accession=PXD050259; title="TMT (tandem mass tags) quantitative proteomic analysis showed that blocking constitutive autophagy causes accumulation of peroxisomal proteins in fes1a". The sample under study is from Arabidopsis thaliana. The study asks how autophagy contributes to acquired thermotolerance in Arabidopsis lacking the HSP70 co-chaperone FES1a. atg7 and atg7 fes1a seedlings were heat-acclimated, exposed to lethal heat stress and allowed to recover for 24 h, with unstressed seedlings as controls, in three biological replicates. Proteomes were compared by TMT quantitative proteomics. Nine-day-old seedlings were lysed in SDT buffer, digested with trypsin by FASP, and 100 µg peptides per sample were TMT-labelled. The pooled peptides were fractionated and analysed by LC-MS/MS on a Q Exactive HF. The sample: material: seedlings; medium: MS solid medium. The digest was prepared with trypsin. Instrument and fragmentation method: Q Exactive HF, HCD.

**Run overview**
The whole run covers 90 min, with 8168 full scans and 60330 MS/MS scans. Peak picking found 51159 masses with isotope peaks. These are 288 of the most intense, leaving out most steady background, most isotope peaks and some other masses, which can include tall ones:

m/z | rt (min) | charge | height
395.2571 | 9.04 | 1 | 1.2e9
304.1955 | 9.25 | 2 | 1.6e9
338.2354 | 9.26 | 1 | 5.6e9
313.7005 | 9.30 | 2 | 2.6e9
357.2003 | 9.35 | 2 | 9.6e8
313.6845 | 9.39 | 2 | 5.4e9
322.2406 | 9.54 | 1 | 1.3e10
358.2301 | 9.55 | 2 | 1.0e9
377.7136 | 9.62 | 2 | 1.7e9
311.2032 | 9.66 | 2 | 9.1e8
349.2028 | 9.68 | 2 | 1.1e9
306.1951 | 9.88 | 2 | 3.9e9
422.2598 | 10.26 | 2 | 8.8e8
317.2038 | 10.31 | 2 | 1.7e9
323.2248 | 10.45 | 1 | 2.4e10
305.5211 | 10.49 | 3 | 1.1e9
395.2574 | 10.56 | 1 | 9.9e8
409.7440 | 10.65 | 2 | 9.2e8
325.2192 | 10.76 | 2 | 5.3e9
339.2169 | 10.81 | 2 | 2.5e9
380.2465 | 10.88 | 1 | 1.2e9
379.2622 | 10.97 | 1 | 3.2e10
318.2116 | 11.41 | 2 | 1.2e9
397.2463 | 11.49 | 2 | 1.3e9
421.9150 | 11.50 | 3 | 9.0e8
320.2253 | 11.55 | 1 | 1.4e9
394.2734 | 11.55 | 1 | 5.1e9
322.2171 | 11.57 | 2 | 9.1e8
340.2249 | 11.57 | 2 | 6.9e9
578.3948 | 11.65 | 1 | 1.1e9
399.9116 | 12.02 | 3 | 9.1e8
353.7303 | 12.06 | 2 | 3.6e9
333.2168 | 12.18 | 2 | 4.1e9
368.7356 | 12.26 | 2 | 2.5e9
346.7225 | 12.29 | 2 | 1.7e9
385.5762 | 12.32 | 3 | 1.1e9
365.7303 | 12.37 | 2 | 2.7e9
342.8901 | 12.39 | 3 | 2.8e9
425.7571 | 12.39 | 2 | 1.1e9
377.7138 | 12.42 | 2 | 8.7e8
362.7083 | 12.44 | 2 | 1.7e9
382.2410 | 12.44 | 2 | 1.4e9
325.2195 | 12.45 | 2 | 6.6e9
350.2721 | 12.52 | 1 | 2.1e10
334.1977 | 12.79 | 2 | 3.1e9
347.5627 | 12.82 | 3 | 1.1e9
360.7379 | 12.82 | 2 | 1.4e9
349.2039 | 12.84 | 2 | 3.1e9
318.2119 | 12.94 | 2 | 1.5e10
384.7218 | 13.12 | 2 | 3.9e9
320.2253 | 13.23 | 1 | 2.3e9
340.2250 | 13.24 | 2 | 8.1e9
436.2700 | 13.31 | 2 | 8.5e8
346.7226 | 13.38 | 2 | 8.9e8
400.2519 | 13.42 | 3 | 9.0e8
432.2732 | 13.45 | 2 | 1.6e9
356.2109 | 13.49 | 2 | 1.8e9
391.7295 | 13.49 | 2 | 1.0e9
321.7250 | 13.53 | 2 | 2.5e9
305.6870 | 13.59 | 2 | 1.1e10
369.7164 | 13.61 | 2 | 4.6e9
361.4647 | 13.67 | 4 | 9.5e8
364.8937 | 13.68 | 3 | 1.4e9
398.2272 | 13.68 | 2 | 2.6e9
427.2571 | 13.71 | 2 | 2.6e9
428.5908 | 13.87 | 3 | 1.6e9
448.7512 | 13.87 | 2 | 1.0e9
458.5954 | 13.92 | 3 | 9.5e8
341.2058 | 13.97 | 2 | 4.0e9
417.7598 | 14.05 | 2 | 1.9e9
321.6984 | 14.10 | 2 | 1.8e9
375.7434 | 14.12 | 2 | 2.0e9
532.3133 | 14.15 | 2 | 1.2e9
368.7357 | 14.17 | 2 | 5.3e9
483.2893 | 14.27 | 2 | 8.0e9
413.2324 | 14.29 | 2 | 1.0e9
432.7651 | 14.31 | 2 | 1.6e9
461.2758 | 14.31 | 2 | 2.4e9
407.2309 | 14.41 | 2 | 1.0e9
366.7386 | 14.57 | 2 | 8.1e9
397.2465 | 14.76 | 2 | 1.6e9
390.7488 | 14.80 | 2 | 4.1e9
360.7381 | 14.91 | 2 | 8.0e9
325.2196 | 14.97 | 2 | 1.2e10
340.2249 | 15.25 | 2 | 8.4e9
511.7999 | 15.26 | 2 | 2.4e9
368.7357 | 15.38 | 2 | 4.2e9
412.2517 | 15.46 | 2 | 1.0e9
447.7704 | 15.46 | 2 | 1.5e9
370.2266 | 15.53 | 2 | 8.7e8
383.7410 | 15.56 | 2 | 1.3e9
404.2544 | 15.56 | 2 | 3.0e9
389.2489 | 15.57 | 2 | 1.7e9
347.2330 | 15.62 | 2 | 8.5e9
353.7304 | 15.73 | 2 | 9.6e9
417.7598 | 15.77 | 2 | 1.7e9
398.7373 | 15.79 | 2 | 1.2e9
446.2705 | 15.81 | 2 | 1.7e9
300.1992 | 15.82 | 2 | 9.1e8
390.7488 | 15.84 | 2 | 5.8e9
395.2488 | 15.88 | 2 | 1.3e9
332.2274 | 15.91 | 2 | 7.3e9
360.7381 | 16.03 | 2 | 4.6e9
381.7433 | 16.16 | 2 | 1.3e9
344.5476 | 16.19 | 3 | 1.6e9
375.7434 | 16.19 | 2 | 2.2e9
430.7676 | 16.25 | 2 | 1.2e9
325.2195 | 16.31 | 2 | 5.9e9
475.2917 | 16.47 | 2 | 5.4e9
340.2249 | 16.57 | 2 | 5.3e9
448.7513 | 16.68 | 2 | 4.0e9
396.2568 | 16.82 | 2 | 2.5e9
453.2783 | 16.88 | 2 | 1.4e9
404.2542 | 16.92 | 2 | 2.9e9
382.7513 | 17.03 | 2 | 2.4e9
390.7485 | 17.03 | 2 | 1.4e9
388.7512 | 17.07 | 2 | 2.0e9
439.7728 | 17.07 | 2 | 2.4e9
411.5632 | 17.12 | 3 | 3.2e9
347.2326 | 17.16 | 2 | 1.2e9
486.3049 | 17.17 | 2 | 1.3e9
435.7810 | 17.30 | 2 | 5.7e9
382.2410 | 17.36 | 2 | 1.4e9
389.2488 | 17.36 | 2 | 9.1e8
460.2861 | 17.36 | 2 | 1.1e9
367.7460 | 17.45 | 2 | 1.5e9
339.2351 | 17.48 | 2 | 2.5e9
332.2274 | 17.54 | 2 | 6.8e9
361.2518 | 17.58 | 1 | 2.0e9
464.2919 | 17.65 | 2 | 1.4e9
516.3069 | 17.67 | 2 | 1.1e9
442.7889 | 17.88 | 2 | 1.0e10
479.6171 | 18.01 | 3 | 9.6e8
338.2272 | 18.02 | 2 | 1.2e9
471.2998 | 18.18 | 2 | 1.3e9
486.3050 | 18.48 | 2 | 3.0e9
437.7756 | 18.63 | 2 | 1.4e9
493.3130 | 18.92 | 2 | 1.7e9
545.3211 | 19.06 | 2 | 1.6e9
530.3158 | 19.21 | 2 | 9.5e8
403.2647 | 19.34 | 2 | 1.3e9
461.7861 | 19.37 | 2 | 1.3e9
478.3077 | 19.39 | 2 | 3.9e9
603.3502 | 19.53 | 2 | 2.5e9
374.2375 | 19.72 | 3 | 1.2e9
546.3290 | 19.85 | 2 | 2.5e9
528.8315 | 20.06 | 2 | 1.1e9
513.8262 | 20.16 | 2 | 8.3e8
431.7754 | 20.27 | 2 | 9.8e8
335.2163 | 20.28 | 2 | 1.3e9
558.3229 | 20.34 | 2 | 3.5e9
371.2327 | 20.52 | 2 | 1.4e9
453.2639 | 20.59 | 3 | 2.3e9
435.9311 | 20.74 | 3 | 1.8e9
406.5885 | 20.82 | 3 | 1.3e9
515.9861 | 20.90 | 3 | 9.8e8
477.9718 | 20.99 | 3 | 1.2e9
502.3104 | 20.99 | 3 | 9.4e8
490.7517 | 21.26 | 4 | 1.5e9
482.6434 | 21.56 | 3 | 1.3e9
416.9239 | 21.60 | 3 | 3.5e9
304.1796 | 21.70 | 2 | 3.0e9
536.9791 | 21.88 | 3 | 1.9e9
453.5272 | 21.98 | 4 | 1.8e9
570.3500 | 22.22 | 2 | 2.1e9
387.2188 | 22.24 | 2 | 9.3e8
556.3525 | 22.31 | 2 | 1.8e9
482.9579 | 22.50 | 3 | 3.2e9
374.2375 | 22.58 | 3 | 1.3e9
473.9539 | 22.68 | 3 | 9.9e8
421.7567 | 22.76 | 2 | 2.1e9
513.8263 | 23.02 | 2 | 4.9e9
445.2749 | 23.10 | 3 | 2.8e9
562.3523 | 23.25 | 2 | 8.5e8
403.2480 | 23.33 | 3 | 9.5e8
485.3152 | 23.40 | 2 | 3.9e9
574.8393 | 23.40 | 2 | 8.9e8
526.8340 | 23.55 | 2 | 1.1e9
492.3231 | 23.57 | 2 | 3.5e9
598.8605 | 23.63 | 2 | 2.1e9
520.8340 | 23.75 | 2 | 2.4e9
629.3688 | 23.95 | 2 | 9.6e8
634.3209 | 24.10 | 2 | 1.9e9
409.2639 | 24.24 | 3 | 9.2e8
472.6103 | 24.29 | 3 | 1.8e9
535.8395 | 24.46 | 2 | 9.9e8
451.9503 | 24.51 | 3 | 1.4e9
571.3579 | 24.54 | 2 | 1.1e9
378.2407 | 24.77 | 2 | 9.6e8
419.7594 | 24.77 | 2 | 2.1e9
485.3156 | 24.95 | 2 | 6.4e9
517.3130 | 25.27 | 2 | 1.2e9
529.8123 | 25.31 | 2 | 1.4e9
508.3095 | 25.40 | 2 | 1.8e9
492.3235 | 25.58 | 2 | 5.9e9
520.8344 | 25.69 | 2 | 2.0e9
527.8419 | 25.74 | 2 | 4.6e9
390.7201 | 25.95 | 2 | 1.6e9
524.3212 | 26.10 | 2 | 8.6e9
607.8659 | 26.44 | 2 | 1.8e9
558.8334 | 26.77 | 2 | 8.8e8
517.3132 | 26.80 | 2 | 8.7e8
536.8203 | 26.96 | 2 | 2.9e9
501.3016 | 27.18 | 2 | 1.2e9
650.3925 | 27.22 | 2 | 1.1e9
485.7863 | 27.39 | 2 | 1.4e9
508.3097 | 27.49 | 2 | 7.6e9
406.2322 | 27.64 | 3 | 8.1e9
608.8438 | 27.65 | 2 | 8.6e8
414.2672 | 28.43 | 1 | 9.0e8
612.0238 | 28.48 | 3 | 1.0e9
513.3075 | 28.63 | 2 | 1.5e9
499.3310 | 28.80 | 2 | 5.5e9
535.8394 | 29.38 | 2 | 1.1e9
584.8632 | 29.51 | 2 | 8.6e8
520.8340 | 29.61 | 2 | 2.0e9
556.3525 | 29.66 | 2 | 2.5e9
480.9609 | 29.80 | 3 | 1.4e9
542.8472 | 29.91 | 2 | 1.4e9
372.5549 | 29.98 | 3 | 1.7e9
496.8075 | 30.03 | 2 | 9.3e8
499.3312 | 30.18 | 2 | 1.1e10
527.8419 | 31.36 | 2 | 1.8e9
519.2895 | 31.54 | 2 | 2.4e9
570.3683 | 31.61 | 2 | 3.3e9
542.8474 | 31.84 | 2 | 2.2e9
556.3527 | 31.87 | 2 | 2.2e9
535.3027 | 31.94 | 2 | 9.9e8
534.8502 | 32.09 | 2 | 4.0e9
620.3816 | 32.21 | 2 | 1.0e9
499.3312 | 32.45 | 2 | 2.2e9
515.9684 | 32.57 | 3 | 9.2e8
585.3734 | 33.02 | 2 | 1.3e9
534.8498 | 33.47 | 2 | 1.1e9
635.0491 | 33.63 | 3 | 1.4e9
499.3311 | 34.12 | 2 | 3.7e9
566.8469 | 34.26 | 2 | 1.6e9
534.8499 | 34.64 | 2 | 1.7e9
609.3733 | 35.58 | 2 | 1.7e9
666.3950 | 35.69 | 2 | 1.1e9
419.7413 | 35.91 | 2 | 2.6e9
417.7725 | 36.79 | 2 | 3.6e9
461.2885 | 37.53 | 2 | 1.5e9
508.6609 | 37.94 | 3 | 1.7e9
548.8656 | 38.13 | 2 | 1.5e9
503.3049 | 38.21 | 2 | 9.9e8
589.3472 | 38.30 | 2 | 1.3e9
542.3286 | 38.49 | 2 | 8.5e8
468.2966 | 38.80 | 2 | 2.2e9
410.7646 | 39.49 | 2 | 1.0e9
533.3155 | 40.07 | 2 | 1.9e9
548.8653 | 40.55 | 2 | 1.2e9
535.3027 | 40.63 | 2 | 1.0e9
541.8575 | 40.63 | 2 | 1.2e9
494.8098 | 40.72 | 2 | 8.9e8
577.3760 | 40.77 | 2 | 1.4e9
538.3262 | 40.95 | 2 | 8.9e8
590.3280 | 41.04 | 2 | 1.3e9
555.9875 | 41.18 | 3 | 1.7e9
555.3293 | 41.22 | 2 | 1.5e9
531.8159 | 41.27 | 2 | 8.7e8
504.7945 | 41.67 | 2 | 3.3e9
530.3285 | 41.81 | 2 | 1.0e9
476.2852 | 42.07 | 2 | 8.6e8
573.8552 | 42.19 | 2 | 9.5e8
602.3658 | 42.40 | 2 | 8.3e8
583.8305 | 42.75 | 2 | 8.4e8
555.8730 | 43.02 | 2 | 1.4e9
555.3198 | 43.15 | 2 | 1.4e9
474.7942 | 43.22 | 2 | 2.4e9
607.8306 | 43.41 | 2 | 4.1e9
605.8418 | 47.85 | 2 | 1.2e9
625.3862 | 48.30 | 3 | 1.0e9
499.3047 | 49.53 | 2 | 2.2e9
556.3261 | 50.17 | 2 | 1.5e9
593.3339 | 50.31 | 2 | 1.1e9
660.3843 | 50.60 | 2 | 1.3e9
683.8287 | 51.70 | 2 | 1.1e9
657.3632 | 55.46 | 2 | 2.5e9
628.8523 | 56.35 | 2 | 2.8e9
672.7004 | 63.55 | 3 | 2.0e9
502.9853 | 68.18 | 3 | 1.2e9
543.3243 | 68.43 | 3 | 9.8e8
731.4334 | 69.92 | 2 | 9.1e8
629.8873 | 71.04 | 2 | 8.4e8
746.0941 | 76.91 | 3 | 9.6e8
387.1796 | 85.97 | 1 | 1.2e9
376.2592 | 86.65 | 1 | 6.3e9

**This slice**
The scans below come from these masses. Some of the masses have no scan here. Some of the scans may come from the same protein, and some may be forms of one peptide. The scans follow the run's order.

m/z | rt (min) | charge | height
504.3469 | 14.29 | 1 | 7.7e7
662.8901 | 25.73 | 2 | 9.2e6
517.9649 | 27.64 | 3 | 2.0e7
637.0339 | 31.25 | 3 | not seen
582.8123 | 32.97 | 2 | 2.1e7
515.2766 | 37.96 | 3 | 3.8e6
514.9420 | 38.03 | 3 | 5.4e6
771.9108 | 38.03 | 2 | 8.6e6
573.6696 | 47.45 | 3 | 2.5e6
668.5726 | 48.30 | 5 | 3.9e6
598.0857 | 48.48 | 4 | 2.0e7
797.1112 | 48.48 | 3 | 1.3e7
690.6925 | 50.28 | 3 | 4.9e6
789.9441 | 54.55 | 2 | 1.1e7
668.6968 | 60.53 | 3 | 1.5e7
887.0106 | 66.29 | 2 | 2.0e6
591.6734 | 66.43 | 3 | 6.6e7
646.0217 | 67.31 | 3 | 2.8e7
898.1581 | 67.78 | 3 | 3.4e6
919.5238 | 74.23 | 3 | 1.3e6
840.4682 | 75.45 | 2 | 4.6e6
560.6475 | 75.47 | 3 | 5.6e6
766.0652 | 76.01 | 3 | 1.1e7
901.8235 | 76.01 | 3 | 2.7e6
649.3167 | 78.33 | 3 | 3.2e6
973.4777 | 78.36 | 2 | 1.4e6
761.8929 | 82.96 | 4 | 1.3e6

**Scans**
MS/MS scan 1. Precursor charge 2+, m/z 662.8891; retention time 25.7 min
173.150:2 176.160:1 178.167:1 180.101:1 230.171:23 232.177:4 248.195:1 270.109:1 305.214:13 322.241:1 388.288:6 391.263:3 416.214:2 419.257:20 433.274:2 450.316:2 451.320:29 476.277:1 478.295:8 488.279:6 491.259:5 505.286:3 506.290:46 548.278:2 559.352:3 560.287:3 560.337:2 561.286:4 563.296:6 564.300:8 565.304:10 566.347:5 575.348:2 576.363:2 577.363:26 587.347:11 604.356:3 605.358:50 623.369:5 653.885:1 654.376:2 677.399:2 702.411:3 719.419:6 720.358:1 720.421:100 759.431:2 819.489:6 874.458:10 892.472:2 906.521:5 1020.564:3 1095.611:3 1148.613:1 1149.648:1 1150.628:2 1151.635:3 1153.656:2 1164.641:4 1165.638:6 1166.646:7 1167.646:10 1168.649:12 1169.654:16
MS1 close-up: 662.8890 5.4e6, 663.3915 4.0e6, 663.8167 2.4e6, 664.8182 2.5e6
Explained peaks: 270.109 -> PGD internal, 305.214 -> intact tag, 391.263 -> a1, 419.257 -> b1, 451.320 -> y1, 478.295 -> a2, 488.279 -> b2-H2O, 506.290 -> b2, 566.347 -> y2, 577.363 -> a3, 587.347 -> b3-H2O, 605.358 -> b3, 623.369 -> y3, 653.885 -> precursor-H2O^2+, 654.376 -> precursor-NH3^2+, 702.411 -> b4, 720.421 -> y4, 759.431 -> b5, 819.489 -> y5, 874.458 -> b6, 906.521 -> y6
Peptide: (tmtpro)-NSVPGDK(tmtpro) (99%)

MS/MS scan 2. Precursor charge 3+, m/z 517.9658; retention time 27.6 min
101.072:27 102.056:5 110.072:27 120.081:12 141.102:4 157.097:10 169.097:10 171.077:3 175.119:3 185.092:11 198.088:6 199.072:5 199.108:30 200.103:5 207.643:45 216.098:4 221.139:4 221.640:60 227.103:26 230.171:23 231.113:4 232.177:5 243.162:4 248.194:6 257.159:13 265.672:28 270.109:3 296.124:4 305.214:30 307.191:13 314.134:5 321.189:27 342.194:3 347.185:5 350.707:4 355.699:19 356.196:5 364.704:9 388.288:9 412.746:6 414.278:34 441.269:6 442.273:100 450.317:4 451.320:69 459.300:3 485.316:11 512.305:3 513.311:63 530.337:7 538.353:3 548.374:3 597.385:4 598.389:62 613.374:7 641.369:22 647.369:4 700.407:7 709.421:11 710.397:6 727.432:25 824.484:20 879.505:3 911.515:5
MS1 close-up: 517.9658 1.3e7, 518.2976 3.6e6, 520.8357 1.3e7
Explained peaks: 101.072 -> imm Q, 102.056 -> imm E, 110.072 -> imm H, 120.081 -> imm F, 157.097 -> SP-CO internal, 185.092 -> SP internal, 198.088 -> QS-H2O internal, 199.108 -> PE-CO internal, 200.103 -> AQ internal, 216.098 -> QS internal, 221.640 -> b1^2+, 227.103 -> PE internal, 257.159 -> b2^2+, 296.124 -> SPE-H2O internal, 305.214 -> intact tag, 314.134 -> SPE internal, 321.189 -> b3^2+, 355.699 -> b4-H2O^2+, 364.704 -> b4^2+, 412.746 -> y4^2+, 414.278 -> a1, 442.273 -> b1, 451.320 -> y1, 485.316 -> a2, 513.311 -> b2, 598.389 -> y2, 613.374 -> a3, 641.369 -> b3, 709.421 -> y3-H2O, 710.397 -> b4-H2O, 727.432 -> y3, 824.484 -> y4, 911.515 -> y5
Peptide: (tmtpro)-HAQSPEFK(tmtpro) (99%)

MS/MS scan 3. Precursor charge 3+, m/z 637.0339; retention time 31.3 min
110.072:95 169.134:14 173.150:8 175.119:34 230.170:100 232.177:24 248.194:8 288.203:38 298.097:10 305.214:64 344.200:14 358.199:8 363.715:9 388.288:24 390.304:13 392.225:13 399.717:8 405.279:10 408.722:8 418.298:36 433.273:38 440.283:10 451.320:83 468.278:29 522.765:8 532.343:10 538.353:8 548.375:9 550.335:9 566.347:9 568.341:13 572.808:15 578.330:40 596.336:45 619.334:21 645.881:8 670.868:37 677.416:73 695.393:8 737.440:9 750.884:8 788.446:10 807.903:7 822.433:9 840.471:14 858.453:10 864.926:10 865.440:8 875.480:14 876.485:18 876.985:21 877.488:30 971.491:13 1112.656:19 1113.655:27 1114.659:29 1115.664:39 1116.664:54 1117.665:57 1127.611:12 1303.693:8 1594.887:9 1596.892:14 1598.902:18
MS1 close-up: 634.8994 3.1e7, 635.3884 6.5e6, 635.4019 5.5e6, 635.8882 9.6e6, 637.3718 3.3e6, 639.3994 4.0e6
Explained peaks: 305.214 -> intact tag, 405.279 -> a1, 433.273 -> b1, 451.320 -> y1, 566.347 -> y2, 619.334 -> b3, 645.881 -> y5^2+, 695.393 -> y3, 858.453 -> y4
Peptide: (tmtpro)-QADK(tmtpro)YEDK(tmtpro) (90%)

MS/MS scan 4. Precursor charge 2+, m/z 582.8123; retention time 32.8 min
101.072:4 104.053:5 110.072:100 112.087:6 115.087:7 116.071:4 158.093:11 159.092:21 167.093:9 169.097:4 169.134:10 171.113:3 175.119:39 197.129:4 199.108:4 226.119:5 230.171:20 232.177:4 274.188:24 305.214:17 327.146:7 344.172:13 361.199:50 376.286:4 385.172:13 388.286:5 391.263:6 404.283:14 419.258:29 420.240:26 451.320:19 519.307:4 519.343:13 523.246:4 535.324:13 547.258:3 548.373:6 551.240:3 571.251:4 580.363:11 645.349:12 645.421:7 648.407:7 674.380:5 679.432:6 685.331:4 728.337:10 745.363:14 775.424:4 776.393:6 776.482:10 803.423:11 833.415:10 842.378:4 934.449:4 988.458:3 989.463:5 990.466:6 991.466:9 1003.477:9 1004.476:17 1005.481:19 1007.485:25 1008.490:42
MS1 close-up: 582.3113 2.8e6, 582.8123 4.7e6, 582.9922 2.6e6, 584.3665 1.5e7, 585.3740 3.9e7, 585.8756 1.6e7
Explained peaks: 112.087 -> imm R-NH3, 158.093 -> y1-NH3, 159.092 -> imm W, 175.119 -> y1, 305.214 -> intact tag, 344.172 -> y2-NH3, 361.199 -> y2, 385.172 -> PTGE internal, 391.263 -> a1, 419.258 -> b1, 547.258 -> y4, 571.251 -> PTGEW internal, 674.380 -> b4, 728.337 -> y6-NH3, 745.363 -> y6, 775.424 -> a5, 803.423 -> b5
Peptide: (tmtpro)-NPTGEWR as its M+1 isotope (98%)

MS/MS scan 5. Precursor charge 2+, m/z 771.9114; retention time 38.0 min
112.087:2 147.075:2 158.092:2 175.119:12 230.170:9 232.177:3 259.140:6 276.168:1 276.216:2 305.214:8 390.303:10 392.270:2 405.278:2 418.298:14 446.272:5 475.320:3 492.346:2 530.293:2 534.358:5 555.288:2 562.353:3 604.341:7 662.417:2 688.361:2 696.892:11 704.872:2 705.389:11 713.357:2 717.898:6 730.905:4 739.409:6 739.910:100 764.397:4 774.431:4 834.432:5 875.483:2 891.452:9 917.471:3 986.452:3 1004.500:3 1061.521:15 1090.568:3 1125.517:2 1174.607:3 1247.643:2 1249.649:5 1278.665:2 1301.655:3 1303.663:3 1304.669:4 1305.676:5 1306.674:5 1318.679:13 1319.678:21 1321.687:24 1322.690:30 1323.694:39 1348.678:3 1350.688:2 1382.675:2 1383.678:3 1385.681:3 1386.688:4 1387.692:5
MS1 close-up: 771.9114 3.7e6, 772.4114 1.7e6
Explained peaks: 112.087 -> imm R-NH3, 158.092 -> y1-NH3, 175.119 -> y1, 259.140 -> y2-NH3, 276.168 -> y2, 305.214 -> intact tag, 390.303 -> a1, 418.298 -> b1, 446.272 -> y4, 475.320 -> b2, 530.293 -> y5-NH3, 534.358 -> a3, 562.353 -> b3, 604.341 -> y6, 688.361 -> y7-NH3, 705.389 -> y7, 739.910 -> precursor-CH4SO^2+, 774.431 -> b5-CH4SO, 834.432 -> y8, 875.483 -> b6-CH4SO, 917.471 -> y9-CH4SO, 1004.500 -> y10-CH4SO, 1061.521 -> y11-CH4SO, 1090.568 -> b9-CH4SO, 1125.517 -> y11, 1249.649 -> b10-H2O, 1350.688 -> b11-H2O
Peptide: (tmtpro)-LGSM(ox)ETGTGLTR (99%)

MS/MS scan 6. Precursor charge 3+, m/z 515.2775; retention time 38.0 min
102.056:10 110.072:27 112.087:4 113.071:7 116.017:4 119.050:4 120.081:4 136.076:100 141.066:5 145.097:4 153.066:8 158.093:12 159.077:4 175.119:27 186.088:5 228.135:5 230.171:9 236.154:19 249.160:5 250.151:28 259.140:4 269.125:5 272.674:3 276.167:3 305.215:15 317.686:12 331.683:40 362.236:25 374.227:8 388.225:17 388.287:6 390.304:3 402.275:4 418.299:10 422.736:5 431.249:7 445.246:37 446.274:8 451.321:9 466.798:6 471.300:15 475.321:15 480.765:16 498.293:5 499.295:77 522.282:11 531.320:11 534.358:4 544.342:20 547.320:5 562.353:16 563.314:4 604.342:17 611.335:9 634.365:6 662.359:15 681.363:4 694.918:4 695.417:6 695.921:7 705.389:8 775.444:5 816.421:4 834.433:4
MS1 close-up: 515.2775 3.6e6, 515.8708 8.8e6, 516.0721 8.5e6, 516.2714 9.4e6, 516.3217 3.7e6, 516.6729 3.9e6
Explained peaks: 102.056 -> imm E, 112.087 -> imm R-NH3, 158.093 -> y1-NH3, 175.119 -> y1, 259.140 -> y2-NH3, 276.167 -> y2, 305.215 -> intact tag, 390.304 -> a1, 418.299 -> b1, 446.274 -> y4, 475.321 -> b2, 534.358 -> a3, 544.342 -> b3-H2O, 547.320 -> y5, 562.353 -> b3, 604.342 -> y6, 705.389 -> y7, 816.421 -> y8-H2O, 834.433 -> y8
Peptide: (tmtpro)-LGSM(ox)ETGTGLTR as its M+1 isotope (99%)

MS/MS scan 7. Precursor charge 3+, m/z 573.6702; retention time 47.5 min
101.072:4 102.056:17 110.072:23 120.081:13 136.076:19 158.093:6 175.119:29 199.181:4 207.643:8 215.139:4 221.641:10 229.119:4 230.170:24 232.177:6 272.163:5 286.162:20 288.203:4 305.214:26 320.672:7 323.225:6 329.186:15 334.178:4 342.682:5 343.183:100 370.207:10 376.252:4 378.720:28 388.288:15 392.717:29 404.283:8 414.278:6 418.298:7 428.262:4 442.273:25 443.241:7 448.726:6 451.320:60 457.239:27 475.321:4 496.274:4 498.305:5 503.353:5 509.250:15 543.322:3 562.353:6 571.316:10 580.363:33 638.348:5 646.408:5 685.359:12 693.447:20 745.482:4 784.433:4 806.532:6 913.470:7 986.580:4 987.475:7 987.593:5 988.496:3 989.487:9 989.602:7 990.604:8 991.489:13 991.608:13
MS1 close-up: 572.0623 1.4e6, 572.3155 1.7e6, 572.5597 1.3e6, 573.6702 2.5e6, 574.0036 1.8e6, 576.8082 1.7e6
Explained peaks: 102.056 -> imm E, 110.072 -> imm H, 221.641 -> b1^2+, 229.119 -> VE internal, 286.162 -> b2^2+, 305.214 -> intact tag, 334.178 -> b3-H2O^2+, 343.183 -> b3^2+, 392.717 -> b4^2+, 414.278 -> a1, 442.273 -> b1, 448.726 -> b5-NH3^2+, 451.320 -> y1, 457.239 -> b5^2+, 543.322 -> a2, 562.353 -> y2-H2O, 571.316 -> b2, 580.363 -> y2, 685.359 -> b3, 693.447 -> y3, 784.433 -> b4, 806.532 -> y4, 913.470 -> b5
Peptide: (tmtpro)-HENVELLEK(tmtpro) (99%)

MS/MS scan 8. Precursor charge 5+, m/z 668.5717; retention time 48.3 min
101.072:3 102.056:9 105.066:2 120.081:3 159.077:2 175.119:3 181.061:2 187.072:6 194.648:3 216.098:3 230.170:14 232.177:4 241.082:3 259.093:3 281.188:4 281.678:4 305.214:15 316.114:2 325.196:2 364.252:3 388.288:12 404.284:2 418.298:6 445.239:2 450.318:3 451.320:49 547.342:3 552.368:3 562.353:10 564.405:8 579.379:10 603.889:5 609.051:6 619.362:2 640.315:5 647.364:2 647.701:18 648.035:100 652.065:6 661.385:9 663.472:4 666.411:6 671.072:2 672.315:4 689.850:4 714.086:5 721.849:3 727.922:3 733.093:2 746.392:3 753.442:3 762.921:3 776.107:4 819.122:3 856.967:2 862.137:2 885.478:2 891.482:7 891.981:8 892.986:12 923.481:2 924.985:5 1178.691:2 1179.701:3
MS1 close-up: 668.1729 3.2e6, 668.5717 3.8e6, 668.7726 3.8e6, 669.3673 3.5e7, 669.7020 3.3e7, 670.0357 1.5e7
Explained peaks: 101.072 -> imm Q, 102.056 -> imm E, 281.678 -> y2-NH3^2+, 305.214 -> intact tag, 316.114 -> EGE internal, 325.196 -> y3-NH3^2+, 418.298 -> b1, 451.320 -> y1, 547.342 -> b2, 562.353 -> y2-NH3, 579.379 -> y2, 603.889 -> b5^2+, 609.051 -> b8^3+, 652.065 -> b9^3+, 661.385 -> b3, 666.411 -> y3, 671.072 -> b10^3+, 714.086 -> b11^3+, 733.093 -> b12^3+, 753.442 -> y4, 776.107 -> b13^3+, 819.122 -> b14^3+, 862.137 -> b15^3+
Peptide: (tmtpro)-IENLK(tmtpro)GEK(tmtpro)EGEGEEESSQK(tmtpro) as its M+2 isotope (99%)

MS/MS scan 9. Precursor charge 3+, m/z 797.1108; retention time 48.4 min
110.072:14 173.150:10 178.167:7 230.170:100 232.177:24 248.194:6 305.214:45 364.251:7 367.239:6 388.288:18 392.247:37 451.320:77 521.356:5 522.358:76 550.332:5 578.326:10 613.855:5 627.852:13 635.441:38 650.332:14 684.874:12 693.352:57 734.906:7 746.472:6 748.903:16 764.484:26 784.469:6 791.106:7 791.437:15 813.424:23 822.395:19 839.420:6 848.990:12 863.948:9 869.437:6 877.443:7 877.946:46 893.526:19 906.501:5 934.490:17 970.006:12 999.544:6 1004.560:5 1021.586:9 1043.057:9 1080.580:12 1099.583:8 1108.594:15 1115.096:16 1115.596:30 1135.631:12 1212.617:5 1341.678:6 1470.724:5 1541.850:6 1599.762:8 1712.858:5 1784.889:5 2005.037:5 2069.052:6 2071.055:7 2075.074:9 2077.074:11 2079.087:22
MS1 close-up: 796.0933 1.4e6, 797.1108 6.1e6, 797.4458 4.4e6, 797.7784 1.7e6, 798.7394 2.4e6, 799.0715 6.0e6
Explained peaks: 305.214 -> intact tag, 364.251 -> a1, 392.247 -> b1, 451.320 -> y1, 522.358 -> y2, 550.332 -> a2, 578.326 -> b2, 627.852 -> b5^2+, 635.441 -> y3, 684.874 -> b6^2+, 693.352 -> b3, 746.472 -> y4-H2O, 748.903 -> b7^2+, 764.484 -> y4, 784.469 -> y8^2+, 791.106 -> precursor-H2O^3+, 791.437 -> precursor-NH3^3+, 813.424 -> b8^2+, 822.395 -> b4, 848.990 -> y9^2+, 869.437 -> b9-NH3^2+, 877.946 -> b9^2+, 893.526 -> y5, 906.501 -> y10^2+, 934.490 -> b10^2+, 970.006 -> b11^2+, 999.544 -> y11^2+, 1004.560 -> y6-NH3, 1021.586 -> y6, 1135.631 -> y7
Peptide: (tmtpro)-SWDEK(tmtpro)NQEEIAK(tmtpro) (99%)

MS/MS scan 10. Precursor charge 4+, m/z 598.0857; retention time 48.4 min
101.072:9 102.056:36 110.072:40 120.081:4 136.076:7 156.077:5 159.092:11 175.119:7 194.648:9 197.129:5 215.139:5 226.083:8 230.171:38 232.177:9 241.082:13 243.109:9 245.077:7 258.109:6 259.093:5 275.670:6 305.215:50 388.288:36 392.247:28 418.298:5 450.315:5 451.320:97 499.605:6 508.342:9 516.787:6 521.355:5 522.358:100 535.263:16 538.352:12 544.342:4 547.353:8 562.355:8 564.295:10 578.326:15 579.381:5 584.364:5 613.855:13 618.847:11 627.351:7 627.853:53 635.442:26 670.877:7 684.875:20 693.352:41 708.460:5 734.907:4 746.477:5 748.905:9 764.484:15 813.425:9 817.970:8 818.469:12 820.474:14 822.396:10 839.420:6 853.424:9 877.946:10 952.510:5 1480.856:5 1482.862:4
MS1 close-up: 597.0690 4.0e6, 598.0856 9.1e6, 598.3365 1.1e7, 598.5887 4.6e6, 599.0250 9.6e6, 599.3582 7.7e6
The same neutral mass as scan 9, in a different charge state and at about the same time. The peaks in common include that scan's b6^2+, b7^2+, b8^2+, b9^2+, y1, y2, y3 and y4.
Explained peaks: 101.072 -> imm Q, 102.056 -> imm E, 159.092 -> imm W, 241.082 -> EE-H2O internal, 243.109 -> NQ internal, 245.077 -> DE internal, 258.109 -> QE internal, 259.093 -> EE internal, 305.215 -> intact tag, 392.247 -> b1, 451.320 -> y1, 522.358 -> y2, 544.342 -> EK(tmtpro)-H2O internal, 547.353 -> K(tmtpro)N internal, 562.355 -> EK(tmtpro) internal, 578.326 -> b2, 618.847 -> b5-H2O^2+, 627.853 -> b5^2+, 635.442 -> y3, 684.875 -> b6^2+, 693.352 -> b3, 746.477 -> y4-H2O, 748.905 -> b7^2+, 764.484 -> y4, 813.425 -> b8^2+, 822.396 -> b4, 877.946 -> b9^2+
Peptide: (tmtpro)-SWDEK(tmtpro)NQEEIAK(tmtpro) (99%)

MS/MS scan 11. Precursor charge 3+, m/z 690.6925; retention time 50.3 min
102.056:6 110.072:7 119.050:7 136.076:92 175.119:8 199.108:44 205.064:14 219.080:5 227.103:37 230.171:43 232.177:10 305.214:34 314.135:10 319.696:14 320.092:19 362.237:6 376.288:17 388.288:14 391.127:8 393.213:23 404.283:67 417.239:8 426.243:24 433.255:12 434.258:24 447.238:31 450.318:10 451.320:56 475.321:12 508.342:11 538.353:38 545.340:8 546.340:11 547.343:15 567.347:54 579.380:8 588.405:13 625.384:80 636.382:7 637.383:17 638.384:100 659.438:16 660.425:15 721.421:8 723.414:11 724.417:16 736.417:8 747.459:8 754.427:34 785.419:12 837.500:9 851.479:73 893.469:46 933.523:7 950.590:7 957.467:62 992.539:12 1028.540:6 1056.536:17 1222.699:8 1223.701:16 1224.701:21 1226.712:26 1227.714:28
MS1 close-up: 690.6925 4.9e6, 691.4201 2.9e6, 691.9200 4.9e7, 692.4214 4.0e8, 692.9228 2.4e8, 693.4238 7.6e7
Explained peaks: 102.056 -> imm E, 136.076 -> imm Y, 199.108 -> PE-CO internal, 205.064 -> M(ox)G internal, 219.080 -> AM(ox) internal, 227.103 -> PE internal, 305.214 -> intact tag, 314.135 -> PES internal, 320.092 -> M(ox)GD internal, 376.288 -> a1, 391.127 -> AM(ox)GD internal, 404.283 -> b1, 417.239 -> y5-H2O^2+, 426.243 -> y5^2+, 451.320 -> y1, 538.353 -> y2, 567.347 -> b2, 625.384 -> y3, 638.384 -> b3, 721.421 -> b4-CH4SO, 736.417 -> y4-H2O, 754.427 -> y4, 785.419 -> b4, 851.479 -> y5, 893.469 -> b6-CH4SO, 957.467 -> b6, 992.539 -> b7-CH4SO, 1028.540 -> a7, 1056.536 -> b7
Peptide: (tmtpro)-VYAM(ox)GDVYPESSK(tmtpro) (99%)

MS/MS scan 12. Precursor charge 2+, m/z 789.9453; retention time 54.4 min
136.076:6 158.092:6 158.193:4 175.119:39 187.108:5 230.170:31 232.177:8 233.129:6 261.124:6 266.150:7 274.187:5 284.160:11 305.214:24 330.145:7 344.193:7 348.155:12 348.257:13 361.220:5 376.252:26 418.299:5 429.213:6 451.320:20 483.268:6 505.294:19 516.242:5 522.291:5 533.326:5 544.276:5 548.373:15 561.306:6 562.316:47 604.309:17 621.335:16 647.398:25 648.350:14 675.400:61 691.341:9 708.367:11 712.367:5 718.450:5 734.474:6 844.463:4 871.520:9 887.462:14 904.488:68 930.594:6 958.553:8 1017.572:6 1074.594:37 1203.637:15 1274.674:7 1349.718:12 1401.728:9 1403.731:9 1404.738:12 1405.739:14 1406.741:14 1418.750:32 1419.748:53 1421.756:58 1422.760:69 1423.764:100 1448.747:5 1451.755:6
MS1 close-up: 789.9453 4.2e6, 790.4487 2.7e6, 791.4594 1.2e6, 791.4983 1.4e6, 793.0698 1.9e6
Explained peaks: 136.076 -> imm Y, 158.092 -> y1-NH3, 175.119 -> y1, 187.108 -> VS internal, 233.129 -> PY-CO internal, 261.124 -> PY internal, 266.150 -> PVS-H2O internal, 274.187 -> y2, 284.160 -> PVS internal, 305.214 -> intact tag, 330.145 -> SPY-H2O internal, 344.193 -> y3-NH3, 348.155 -> SPY internal, 348.257 -> a1, 361.220 -> y3, 376.252 -> b1, 505.294 -> b2, 544.276 -> PVSPY internal, 562.316 -> b3, 604.309 -> y5-NH3, 621.335 -> y5, 675.400 -> b4, 691.341 -> y6-NH3, 708.367 -> y6, 871.520 -> b6, 887.462 -> y8-NH3, 904.488 -> y8, 958.553 -> b7, 1017.572 -> y9, 1074.594 -> y10, 1203.637 -> y11
Peptide: (tmtpro)-AEGIPVSPYSVR (99%)

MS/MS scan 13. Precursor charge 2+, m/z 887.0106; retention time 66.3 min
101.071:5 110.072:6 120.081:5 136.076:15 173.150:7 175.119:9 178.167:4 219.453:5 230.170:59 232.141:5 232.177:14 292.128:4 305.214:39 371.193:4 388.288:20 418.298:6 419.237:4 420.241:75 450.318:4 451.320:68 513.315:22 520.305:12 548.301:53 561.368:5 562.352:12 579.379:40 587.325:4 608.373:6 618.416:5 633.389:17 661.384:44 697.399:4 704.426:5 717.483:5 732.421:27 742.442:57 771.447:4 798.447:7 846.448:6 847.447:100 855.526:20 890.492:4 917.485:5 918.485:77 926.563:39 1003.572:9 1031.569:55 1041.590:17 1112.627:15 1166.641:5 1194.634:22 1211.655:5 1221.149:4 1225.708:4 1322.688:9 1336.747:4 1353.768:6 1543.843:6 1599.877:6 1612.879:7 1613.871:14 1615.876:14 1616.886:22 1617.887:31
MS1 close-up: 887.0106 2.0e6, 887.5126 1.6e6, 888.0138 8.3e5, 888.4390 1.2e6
Explained peaks: 101.071 -> imm Q, 136.076 -> imm Y, 292.128 -> YQ internal, 305.214 -> intact tag, 371.193 -> LADA internal, 420.241 -> b1, 451.320 -> y1, 520.305 -> a2, 548.301 -> b2, 561.368 -> y2-H2O, 562.352 -> y2-NH3, 579.379 -> y2, 633.389 -> a3, 661.384 -> b3, 704.426 -> a4, 732.421 -> b4, 742.442 -> y3, 847.447 -> b5, 855.526 -> y4, 890.492 -> a6, 918.485 -> b6, 926.563 -> y5, 1003.572 -> a7, 1031.569 -> b7, 1041.590 -> y6, 1112.627 -> y7, 1166.641 -> a8, 1194.634 -> b8, 1225.708 -> y8, 1322.688 -> b9, 1336.747 -> y9-NH3, 1353.768 -> y9
Peptide: (tmtpro)-DQLADALYQK(tmtpro) (99%)

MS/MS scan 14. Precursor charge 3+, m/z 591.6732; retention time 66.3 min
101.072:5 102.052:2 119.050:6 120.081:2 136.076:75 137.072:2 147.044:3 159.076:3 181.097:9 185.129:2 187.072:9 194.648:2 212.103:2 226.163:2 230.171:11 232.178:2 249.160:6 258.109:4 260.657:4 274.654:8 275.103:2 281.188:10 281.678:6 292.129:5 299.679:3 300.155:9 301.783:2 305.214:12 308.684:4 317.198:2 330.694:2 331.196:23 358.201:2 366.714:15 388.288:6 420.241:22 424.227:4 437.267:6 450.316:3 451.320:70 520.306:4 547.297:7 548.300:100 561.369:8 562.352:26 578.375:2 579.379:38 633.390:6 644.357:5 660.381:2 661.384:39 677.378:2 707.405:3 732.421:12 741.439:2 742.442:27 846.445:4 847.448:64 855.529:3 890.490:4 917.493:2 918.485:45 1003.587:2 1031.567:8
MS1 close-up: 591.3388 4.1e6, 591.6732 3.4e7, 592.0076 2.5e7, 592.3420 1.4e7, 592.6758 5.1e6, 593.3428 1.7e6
Same neutral mass as scan 13, at another charge and at about the same time. Shared peaks include that scan's b4, b5, b6, b7, y1, y2, y3 and y4.
Explained peaks: 101.072 -> imm Q, 136.076 -> imm Y, 159.076 -> AD-CO internal, 185.129 -> LA internal, 187.072 -> AD internal, 226.163 -> y1^2+, 258.109 -> ADA internal, 281.678 -> y2-NH3^2+, 292.129 -> YQ internal, 300.155 -> LAD internal, 305.214 -> intact tag, 420.241 -> b1, 451.320 -> y1, 520.306 -> a2, 548.300 -> b2, 561.369 -> y2-H2O, 562.352 -> y2-NH3, 579.379 -> y2, 633.390 -> a3, 644.357 -> b3-NH3, 661.384 -> b3, 732.421 -> b4, 742.442 -> y3, 847.448 -> b5, 855.529 -> y4, 890.490 -> a6, 918.485 -> b6, 1031.567 -> b7
Peptide: (tmtpro)-DQLADALYQK(tmtpro) (99%)

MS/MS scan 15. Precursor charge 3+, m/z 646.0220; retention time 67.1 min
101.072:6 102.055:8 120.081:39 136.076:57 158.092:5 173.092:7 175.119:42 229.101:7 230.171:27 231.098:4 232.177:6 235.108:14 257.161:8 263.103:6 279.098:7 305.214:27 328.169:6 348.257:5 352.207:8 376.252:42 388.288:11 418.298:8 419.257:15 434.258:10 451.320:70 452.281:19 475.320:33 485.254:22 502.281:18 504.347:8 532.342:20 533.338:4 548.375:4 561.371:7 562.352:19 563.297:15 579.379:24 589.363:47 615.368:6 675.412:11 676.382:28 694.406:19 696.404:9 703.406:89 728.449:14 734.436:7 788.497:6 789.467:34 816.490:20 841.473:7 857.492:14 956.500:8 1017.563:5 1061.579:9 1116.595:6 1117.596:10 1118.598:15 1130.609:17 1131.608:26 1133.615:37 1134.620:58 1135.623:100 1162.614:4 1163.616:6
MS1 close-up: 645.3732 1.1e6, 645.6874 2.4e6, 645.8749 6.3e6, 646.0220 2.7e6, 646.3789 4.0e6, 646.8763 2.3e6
Explained peaks: 101.072 -> imm Q, 120.081 -> imm F, 136.076 -> imm Y, 235.108 -> DF-CO internal, 263.103 -> DF internal, 279.098 -> YD internal, 305.214 -> intact tag, 348.257 -> a1, 376.252 -> b1, 451.320 -> y1, 475.320 -> b2, 561.371 -> a3, 562.352 -> y2-NH3, 579.379 -> y2, 589.363 -> b3, 675.412 -> a4, 694.406 -> y3, 703.406 -> b4, 788.497 -> a5, 816.490 -> b5, 841.473 -> y4, 956.500 -> y5
Peptide: (tmtpro)-AVNNLYDFDQK(tmtpro) as its M+1 isotope (99%)

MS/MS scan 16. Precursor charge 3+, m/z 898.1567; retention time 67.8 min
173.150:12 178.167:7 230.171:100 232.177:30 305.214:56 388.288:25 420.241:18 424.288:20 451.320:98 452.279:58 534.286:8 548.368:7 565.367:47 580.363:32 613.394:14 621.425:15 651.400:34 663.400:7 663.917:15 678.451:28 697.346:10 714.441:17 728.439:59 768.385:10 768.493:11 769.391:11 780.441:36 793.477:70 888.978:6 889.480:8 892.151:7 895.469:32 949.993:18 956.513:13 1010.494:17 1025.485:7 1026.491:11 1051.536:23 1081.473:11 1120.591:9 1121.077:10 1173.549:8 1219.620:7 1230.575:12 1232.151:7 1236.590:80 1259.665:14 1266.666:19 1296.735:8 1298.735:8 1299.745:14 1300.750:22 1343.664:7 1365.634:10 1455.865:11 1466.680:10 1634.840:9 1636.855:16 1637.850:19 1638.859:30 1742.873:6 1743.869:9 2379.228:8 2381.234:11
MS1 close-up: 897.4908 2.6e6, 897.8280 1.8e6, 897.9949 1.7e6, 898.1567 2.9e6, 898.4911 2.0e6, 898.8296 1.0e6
Explained peaks: 305.214 -> intact tag, 424.288 -> a1, 451.320 -> y1, 452.279 -> b1, 565.367 -> b2, 580.363 -> y2, 613.394 -> b5^2+, 651.400 -> y3, 663.400 -> K(tmtpro)TE internal, 663.917 -> b6^2+, 678.451 -> b3, 728.439 -> b7^2+, 780.441 -> y4, 793.477 -> b4, 892.151 -> precursor-NH3^3+, 895.469 -> y5, 949.993 -> y11^2+, 956.513 -> b11^2+, 1010.494 -> y6, 1120.591 -> y14^2+, 1121.077 -> b14^2+, 1236.590 -> y8, 1365.634 -> y9, 1455.865 -> b7, 1466.680 -> y10
Peptide: (tmtpro)-FLLDK(tmtpro)TEPEDDEAEK(tmtpro) as its M+1 isotope (99%)

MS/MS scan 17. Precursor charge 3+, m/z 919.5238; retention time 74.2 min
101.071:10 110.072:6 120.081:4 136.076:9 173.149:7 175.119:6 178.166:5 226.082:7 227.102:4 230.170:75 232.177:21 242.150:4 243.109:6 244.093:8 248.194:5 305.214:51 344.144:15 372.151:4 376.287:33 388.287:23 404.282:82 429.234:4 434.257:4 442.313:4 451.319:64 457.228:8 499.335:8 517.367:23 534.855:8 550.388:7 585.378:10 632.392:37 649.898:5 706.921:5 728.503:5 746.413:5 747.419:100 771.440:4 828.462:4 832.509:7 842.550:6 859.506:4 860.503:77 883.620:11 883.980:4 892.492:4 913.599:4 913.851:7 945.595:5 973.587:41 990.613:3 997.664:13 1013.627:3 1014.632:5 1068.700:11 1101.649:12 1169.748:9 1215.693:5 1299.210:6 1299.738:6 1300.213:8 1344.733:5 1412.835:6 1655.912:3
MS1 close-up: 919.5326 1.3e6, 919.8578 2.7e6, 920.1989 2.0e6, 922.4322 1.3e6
Explained peaks: 101.071 -> imm Q, 226.082 -> NE-H2O internal, 242.150 -> IQ internal, 243.109 -> QN internal, 244.093 -> NE internal, 305.214 -> intact tag, 344.144 -> LDD internal, 372.151 -> QNE internal, 376.287 -> a1, 404.282 -> b1, 442.313 -> y2^2+, 451.319 -> y1, 457.228 -> LDDL internal, 499.335 -> y3^2+, 517.367 -> b2, 534.855 -> y4^2+, 585.378 -> y5^2+, 632.392 -> b3, 649.898 -> y6^2+, 706.921 -> y7^2+, 747.419 -> b4, 771.440 -> y8^2+, 828.462 -> y9^2+, 832.509 -> a5, 860.503 -> b5, 883.620 -> y2, 883.980 -> y10-NH3^2+, 892.492 -> y10^2+, 913.851 -> precursor-NH3^3+, 945.595 -> a6, 973.587 -> b6, 997.664 -> y3, 1068.700 -> y4, 1101.649 -> b7, 1169.748 -> y5, 1215.693 -> b8, 1344.733 -> b9, 1412.835 -> y7, 1655.912 -> y9
Peptide: (tmtpro)-VLDDLIQNENETANK(tmtpro)K(tmtpro) (99%)

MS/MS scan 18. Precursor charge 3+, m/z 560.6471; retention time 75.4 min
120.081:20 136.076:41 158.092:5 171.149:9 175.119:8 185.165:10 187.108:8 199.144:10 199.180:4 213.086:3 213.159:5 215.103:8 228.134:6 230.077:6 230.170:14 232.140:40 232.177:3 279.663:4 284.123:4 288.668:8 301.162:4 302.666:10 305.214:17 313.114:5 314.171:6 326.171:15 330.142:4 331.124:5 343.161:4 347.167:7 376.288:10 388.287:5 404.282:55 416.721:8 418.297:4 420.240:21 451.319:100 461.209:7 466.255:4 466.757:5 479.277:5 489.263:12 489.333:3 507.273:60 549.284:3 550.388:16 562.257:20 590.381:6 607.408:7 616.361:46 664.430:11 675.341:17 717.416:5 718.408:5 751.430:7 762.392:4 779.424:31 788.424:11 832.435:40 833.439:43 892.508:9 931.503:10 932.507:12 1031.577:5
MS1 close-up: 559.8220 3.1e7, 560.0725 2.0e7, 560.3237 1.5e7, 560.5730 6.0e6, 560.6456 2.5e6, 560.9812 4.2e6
Explained peaks: 136.076 -> imm Y, 158.092 -> y1-NH3, 175.119 -> y1, 232.140 -> y2, 305.214 -> intact tag, 313.114 -> TNN(deam)-H2O internal, 330.142 -> y3-NH3, 331.124 -> TNN(deam) internal, 347.167 -> y3, 376.288 -> a1, 404.282 -> b1, 461.209 -> y4, 562.257 -> y5, 616.361 -> b3, 675.341 -> y6, 751.430 -> a4, 779.424 -> b4, 788.424 -> y7, 892.508 -> b5
Peptide: (tmtpro)-VPDYLLLTNN(deam)GR (99%)

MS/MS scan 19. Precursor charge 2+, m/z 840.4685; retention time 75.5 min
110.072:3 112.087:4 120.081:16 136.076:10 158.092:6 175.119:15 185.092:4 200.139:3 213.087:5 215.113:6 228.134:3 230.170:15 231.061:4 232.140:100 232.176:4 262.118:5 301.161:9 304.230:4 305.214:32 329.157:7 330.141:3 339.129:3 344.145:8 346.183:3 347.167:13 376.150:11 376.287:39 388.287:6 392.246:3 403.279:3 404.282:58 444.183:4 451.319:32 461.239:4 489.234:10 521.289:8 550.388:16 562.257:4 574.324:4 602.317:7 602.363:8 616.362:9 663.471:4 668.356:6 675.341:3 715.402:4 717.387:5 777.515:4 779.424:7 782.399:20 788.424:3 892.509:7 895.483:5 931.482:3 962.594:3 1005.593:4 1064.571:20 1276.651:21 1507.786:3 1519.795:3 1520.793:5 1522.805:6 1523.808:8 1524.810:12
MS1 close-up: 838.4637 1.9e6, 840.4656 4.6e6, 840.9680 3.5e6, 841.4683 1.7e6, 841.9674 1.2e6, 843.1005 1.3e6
The same neutral mass as scan 18, in a different charge state and at about the same time. Shared peaks include scan 18's b4, b5, y1, y2, y3, y5, y6 and y7.
Explained peaks: 112.087 -> imm R-NH3, 136.076 -> imm Y, 158.092 -> y1-NH3, 175.119 -> y1, 185.092 -> PD-CO internal, 213.087 -> PD internal, 215.113 -> y2-NH3, 232.140 -> y2, 305.214 -> intact tag, 329.157 -> y3-H2O, 330.141 -> y3-NH3, 347.167 -> y3, 376.150 -> PDY internal, 376.287 -> a1, 404.282 -> b1, 444.183 -> y4-NH3, 489.234 -> PDYL internal, 562.257 -> y5, 602.317 -> PDYLL internal, 616.362 -> b3, 675.341 -> y6, 715.402 -> PDYLLL internal, 779.424 -> b4, 788.424 -> y7, 892.509 -> b5, 1005.593 -> b6, 1064.571 -> y9, 1276.651 -> y11
Peptide: (tmtpro)-VPDYLLLTNN(deam)GR (99%)

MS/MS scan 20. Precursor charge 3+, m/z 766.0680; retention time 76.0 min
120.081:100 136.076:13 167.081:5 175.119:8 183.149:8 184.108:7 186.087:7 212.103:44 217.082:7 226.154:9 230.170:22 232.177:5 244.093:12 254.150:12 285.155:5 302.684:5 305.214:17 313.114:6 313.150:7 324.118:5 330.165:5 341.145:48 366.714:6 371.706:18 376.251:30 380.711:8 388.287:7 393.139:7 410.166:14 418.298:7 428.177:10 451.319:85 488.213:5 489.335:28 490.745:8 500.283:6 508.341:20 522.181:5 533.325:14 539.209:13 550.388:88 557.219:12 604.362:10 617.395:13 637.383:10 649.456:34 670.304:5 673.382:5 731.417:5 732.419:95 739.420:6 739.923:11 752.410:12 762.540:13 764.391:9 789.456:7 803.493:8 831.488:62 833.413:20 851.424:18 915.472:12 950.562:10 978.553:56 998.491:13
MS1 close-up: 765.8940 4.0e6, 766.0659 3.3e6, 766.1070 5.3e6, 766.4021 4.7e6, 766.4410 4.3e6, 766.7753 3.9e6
Explained peaks: 120.081 -> imm F, 136.076 -> imm Y, 285.155 -> VAN internal, 305.214 -> intact tag, 418.298 -> b1, 451.319 -> y1, 508.341 -> y2, 533.325 -> b2, 604.362 -> b3, 637.383 -> y3, 752.410 -> y4, 764.391 -> b4, 833.413 -> b5-H2O, 851.424 -> b5, 915.472 -> y5, 998.491 -> b6
Peptide: (tmtpro)-LDAC(cam)SFVANVYDEGK(tmtpro) (99%)

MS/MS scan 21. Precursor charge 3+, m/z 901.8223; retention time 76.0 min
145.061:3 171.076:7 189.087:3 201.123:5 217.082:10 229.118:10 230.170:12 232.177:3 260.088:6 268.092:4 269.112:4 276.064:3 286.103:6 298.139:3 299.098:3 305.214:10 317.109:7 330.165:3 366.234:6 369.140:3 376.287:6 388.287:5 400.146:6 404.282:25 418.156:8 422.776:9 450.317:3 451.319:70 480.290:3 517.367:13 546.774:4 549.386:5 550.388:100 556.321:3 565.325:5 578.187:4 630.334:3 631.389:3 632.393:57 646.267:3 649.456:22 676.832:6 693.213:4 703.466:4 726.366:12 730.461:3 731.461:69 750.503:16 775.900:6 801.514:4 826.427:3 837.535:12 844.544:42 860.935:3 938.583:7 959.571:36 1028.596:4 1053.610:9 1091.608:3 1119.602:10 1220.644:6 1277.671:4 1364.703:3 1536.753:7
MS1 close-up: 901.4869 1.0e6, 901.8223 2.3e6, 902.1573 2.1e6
Explained peaks: 145.061 -> GS internal, 171.076 -> TS-H2O internal, 189.087 -> TS internal, 201.123 -> TV internal, 217.082 -> DT internal, 229.118 -> LD internal, 260.088 -> SGD internal, 276.064 -> DC(cam) internal, 305.214 -> intact tag, 317.109 -> GSGD internal, 330.165 -> IDT internal, 376.287 -> a1, 404.282 -> b1, 451.319 -> y1, 517.367 -> b2, 550.388 -> y2, 632.393 -> b3, 649.456 -> y3, 703.466 -> a4, 731.461 -> b4, 750.503 -> y4, 837.535 -> y5, 844.544 -> b5, 938.583 -> y6, 959.571 -> b6, 1053.610 -> y7, 1091.608 -> a7, 1119.602 -> b7, 1220.644 -> b8, 1277.671 -> b9, 1364.703 -> b10, 1536.753 -> b12
Peptide: (tmtpro)-VLDVIDC(cam)TGSGDIDTSTVVK(tmtpro) as its M+1 isotope (99%)

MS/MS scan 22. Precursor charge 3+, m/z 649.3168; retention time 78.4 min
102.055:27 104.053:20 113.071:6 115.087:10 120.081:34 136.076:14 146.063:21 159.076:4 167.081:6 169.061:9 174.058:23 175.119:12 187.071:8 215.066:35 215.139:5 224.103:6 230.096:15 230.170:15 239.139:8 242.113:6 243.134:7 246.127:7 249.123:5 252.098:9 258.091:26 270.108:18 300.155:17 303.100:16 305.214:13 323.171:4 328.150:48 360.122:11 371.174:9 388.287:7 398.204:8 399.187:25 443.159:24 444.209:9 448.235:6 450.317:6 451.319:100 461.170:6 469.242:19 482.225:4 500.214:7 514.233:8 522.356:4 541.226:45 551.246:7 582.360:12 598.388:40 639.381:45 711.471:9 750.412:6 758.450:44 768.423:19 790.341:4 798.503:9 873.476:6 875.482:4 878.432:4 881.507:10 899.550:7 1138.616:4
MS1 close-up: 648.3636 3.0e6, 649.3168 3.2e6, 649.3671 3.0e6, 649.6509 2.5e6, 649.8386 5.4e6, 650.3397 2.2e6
Explained peaks: 102.055 -> imm E, 104.053 -> imm M, 120.081 -> imm F, 146.063 -> a1, 174.058 -> b1, 300.155 -> LEG internal, 303.100 -> b2, 305.214 -> intact tag, 360.122 -> b3, 371.174 -> PC(cam)L internal, 443.159 -> b4-H2O, 451.319 -> y1, 461.170 -> b4, 500.214 -> PC(cam)LE internal, 582.360 -> y2, 639.381 -> y3, 750.412 -> y4-H2O, 768.423 -> y4, 790.341 -> b7-H2O, 878.432 -> y13-NH3^2+, 881.507 -> y5
Peptide: (ac)-MEGTVFTPC(cam)LEGMK(tmtpro) (99%)

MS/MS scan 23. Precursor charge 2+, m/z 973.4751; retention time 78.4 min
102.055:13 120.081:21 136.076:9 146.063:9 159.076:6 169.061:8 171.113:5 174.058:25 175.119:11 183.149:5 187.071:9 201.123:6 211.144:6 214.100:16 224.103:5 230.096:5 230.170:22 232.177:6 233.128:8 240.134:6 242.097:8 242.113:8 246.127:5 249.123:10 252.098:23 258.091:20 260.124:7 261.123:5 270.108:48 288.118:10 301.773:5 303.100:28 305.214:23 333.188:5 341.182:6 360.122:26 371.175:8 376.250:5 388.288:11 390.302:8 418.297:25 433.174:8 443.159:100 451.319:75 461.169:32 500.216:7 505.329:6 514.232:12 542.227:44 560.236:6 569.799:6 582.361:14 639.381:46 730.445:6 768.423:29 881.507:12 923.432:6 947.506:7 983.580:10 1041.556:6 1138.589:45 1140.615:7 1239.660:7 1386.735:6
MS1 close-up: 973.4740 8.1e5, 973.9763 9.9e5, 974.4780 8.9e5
Same neutral mass as scan 22, at another charge and at about the same time. Shared peaks include scan 22's b2, b3, b4, y1, y2, y3, y4 and y5.
Explained peaks: 102.055 -> imm E, 120.081 -> imm F, 146.063 -> a1, 159.076 -> GT internal, 169.061 -> EG-H2O internal, 174.058 -> b1, 187.071 -> EG internal, 201.123 -> TV internal, 230.096 -> PC(cam)-CO internal, 249.123 -> FT internal, 258.091 -> PC(cam) internal, 270.108 -> EGT-H2O internal, 288.118 -> EGT internal, 303.100 -> b2, 305.214 -> intact tag, 360.122 -> b3, 371.175 -> PC(cam)L internal, 433.174 -> a4, 443.159 -> b4-H2O, 451.319 -> y1, 461.169 -> b4, 500.216 -> PC(cam)LE internal, 542.227 -> b5-H2O, 560.236 -> b5, 569.799 -> y7^2+, 582.361 -> y2, 639.381 -> y3, 768.423 -> y4, 881.507 -> y5, 1138.589 -> y7
Peptide: (ac)-MEGTVFTPC(cam)LEGMK(tmtpro) (99%)

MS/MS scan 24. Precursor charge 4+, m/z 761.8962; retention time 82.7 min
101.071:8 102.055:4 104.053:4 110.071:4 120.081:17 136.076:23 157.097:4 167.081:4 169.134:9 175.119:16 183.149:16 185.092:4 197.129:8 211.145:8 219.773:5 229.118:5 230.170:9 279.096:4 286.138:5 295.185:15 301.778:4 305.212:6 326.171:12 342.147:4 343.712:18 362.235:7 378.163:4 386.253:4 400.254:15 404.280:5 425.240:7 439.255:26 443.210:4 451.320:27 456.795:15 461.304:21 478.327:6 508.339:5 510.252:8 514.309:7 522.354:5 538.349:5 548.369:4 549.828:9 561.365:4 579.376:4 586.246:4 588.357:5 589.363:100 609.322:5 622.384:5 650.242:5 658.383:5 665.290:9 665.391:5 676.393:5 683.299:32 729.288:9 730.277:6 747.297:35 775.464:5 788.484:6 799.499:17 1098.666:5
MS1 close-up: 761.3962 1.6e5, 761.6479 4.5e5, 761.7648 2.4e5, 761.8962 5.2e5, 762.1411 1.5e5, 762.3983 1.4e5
Explained peaks: -
Peptide: none found

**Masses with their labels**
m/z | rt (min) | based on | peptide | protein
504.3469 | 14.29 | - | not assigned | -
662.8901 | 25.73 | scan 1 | (tmtpro)-NSVPGDK(tmtpro) | SHM3
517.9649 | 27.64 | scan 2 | (tmtpro)-HAQSPEFK(tmtpro) | SHM3
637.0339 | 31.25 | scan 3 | (tmtpro)-QADK(tmtpro)YEDK(tmtpro) | TPP2
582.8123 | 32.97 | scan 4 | (tmtpro)-NPTGEWR as its M+1 isotope | TPP2
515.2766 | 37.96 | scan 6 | (tmtpro)-LGSM(ox)ETGTGLTR as its M+1 isotope | TPP2
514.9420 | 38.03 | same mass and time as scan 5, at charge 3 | (tmtpro)-LGSM(ox)ETGTGLTR | TPP2
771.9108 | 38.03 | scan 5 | (tmtpro)-LGSM(ox)ETGTGLTR | TPP2
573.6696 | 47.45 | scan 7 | (tmtpro)-HENVELLEK(tmtpro) | TPP2
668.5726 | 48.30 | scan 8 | (tmtpro)-IENLK(tmtpro)GEK(tmtpro)EGEGEEESSQK(tmtpro) as its M+2 isotope | TPP2
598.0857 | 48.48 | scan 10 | (tmtpro)-SWDEK(tmtpro)NQEEIAK(tmtpro) | TPP2
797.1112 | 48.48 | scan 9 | (tmtpro)-SWDEK(tmtpro)NQEEIAK(tmtpro) | TPP2
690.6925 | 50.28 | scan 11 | (tmtpro)-VYAM(ox)GDVYPESSK(tmtpro) | TPP2
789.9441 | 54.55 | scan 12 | (tmtpro)-AEGIPVSPYSVR | TPP2
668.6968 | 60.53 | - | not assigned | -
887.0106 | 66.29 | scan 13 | (tmtpro)-DQLADALYQK(tmtpro) | TPP2
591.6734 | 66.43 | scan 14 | (tmtpro)-DQLADALYQK(tmtpro) | TPP2
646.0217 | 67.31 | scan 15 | (tmtpro)-AVNNLYDFDQK(tmtpro) as its M+1 isotope | TPP2
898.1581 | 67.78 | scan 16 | (tmtpro)-FLLDK(tmtpro)TEPEDDEAEK(tmtpro) as its M+1 isotope | TPP2
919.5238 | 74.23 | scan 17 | (tmtpro)-VLDDLIQNENETANK(tmtpro)K(tmtpro) | TPP2
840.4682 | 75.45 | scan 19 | (tmtpro)-VPDYLLLTNN(deam)GR | TPP2
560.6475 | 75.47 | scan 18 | (tmtpro)-VPDYLLLTNN(deam)GR | TPP2
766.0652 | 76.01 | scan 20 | (tmtpro)-LDAC(cam)SFVANVYDEGK(tmtpro) | TPP2
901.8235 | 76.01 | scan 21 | (tmtpro)-VLDVIDC(cam)TGSGDIDTSTVVK(tmtpro) as its M+1 isotope | TPP2
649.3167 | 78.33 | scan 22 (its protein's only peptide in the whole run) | (ac)-MEGTVFTPC(cam)LEGMK(tmtpro) | GLTP1 (rests on one peptide)
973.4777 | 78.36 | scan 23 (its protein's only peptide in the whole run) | (ac)-MEGTVFTPC(cam)LEGMK(tmtpro) | GLTP1 (rests on one peptide)
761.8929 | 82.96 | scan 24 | not assigned | -

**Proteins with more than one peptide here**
- Scans 1 and 2: 2 peptides of Serine hydroxymethyltransferase 3, chloroplastic (SHM3, Q94JQ3). These scans cover residues 366-373 and 435-441 of its 529 residues.
- Scans 3, 4, 5, 6, 7, 8, 9, 10, 11, 12, 13, 14, 15, 16, 17, 18, 19, 20 and 21: 15 peptides of Tripeptidyl-peptidase 2 (TPP2, F4JVN6). These scans cover residues 165-184, 207-213, 238-260, 286-293, 347-361, 409-420, 577-588, 701-712, 987-999, 1013-1021, 1230-1244, 1254-1263, 1270-1288 and 1329-1344 of its 1380 residues.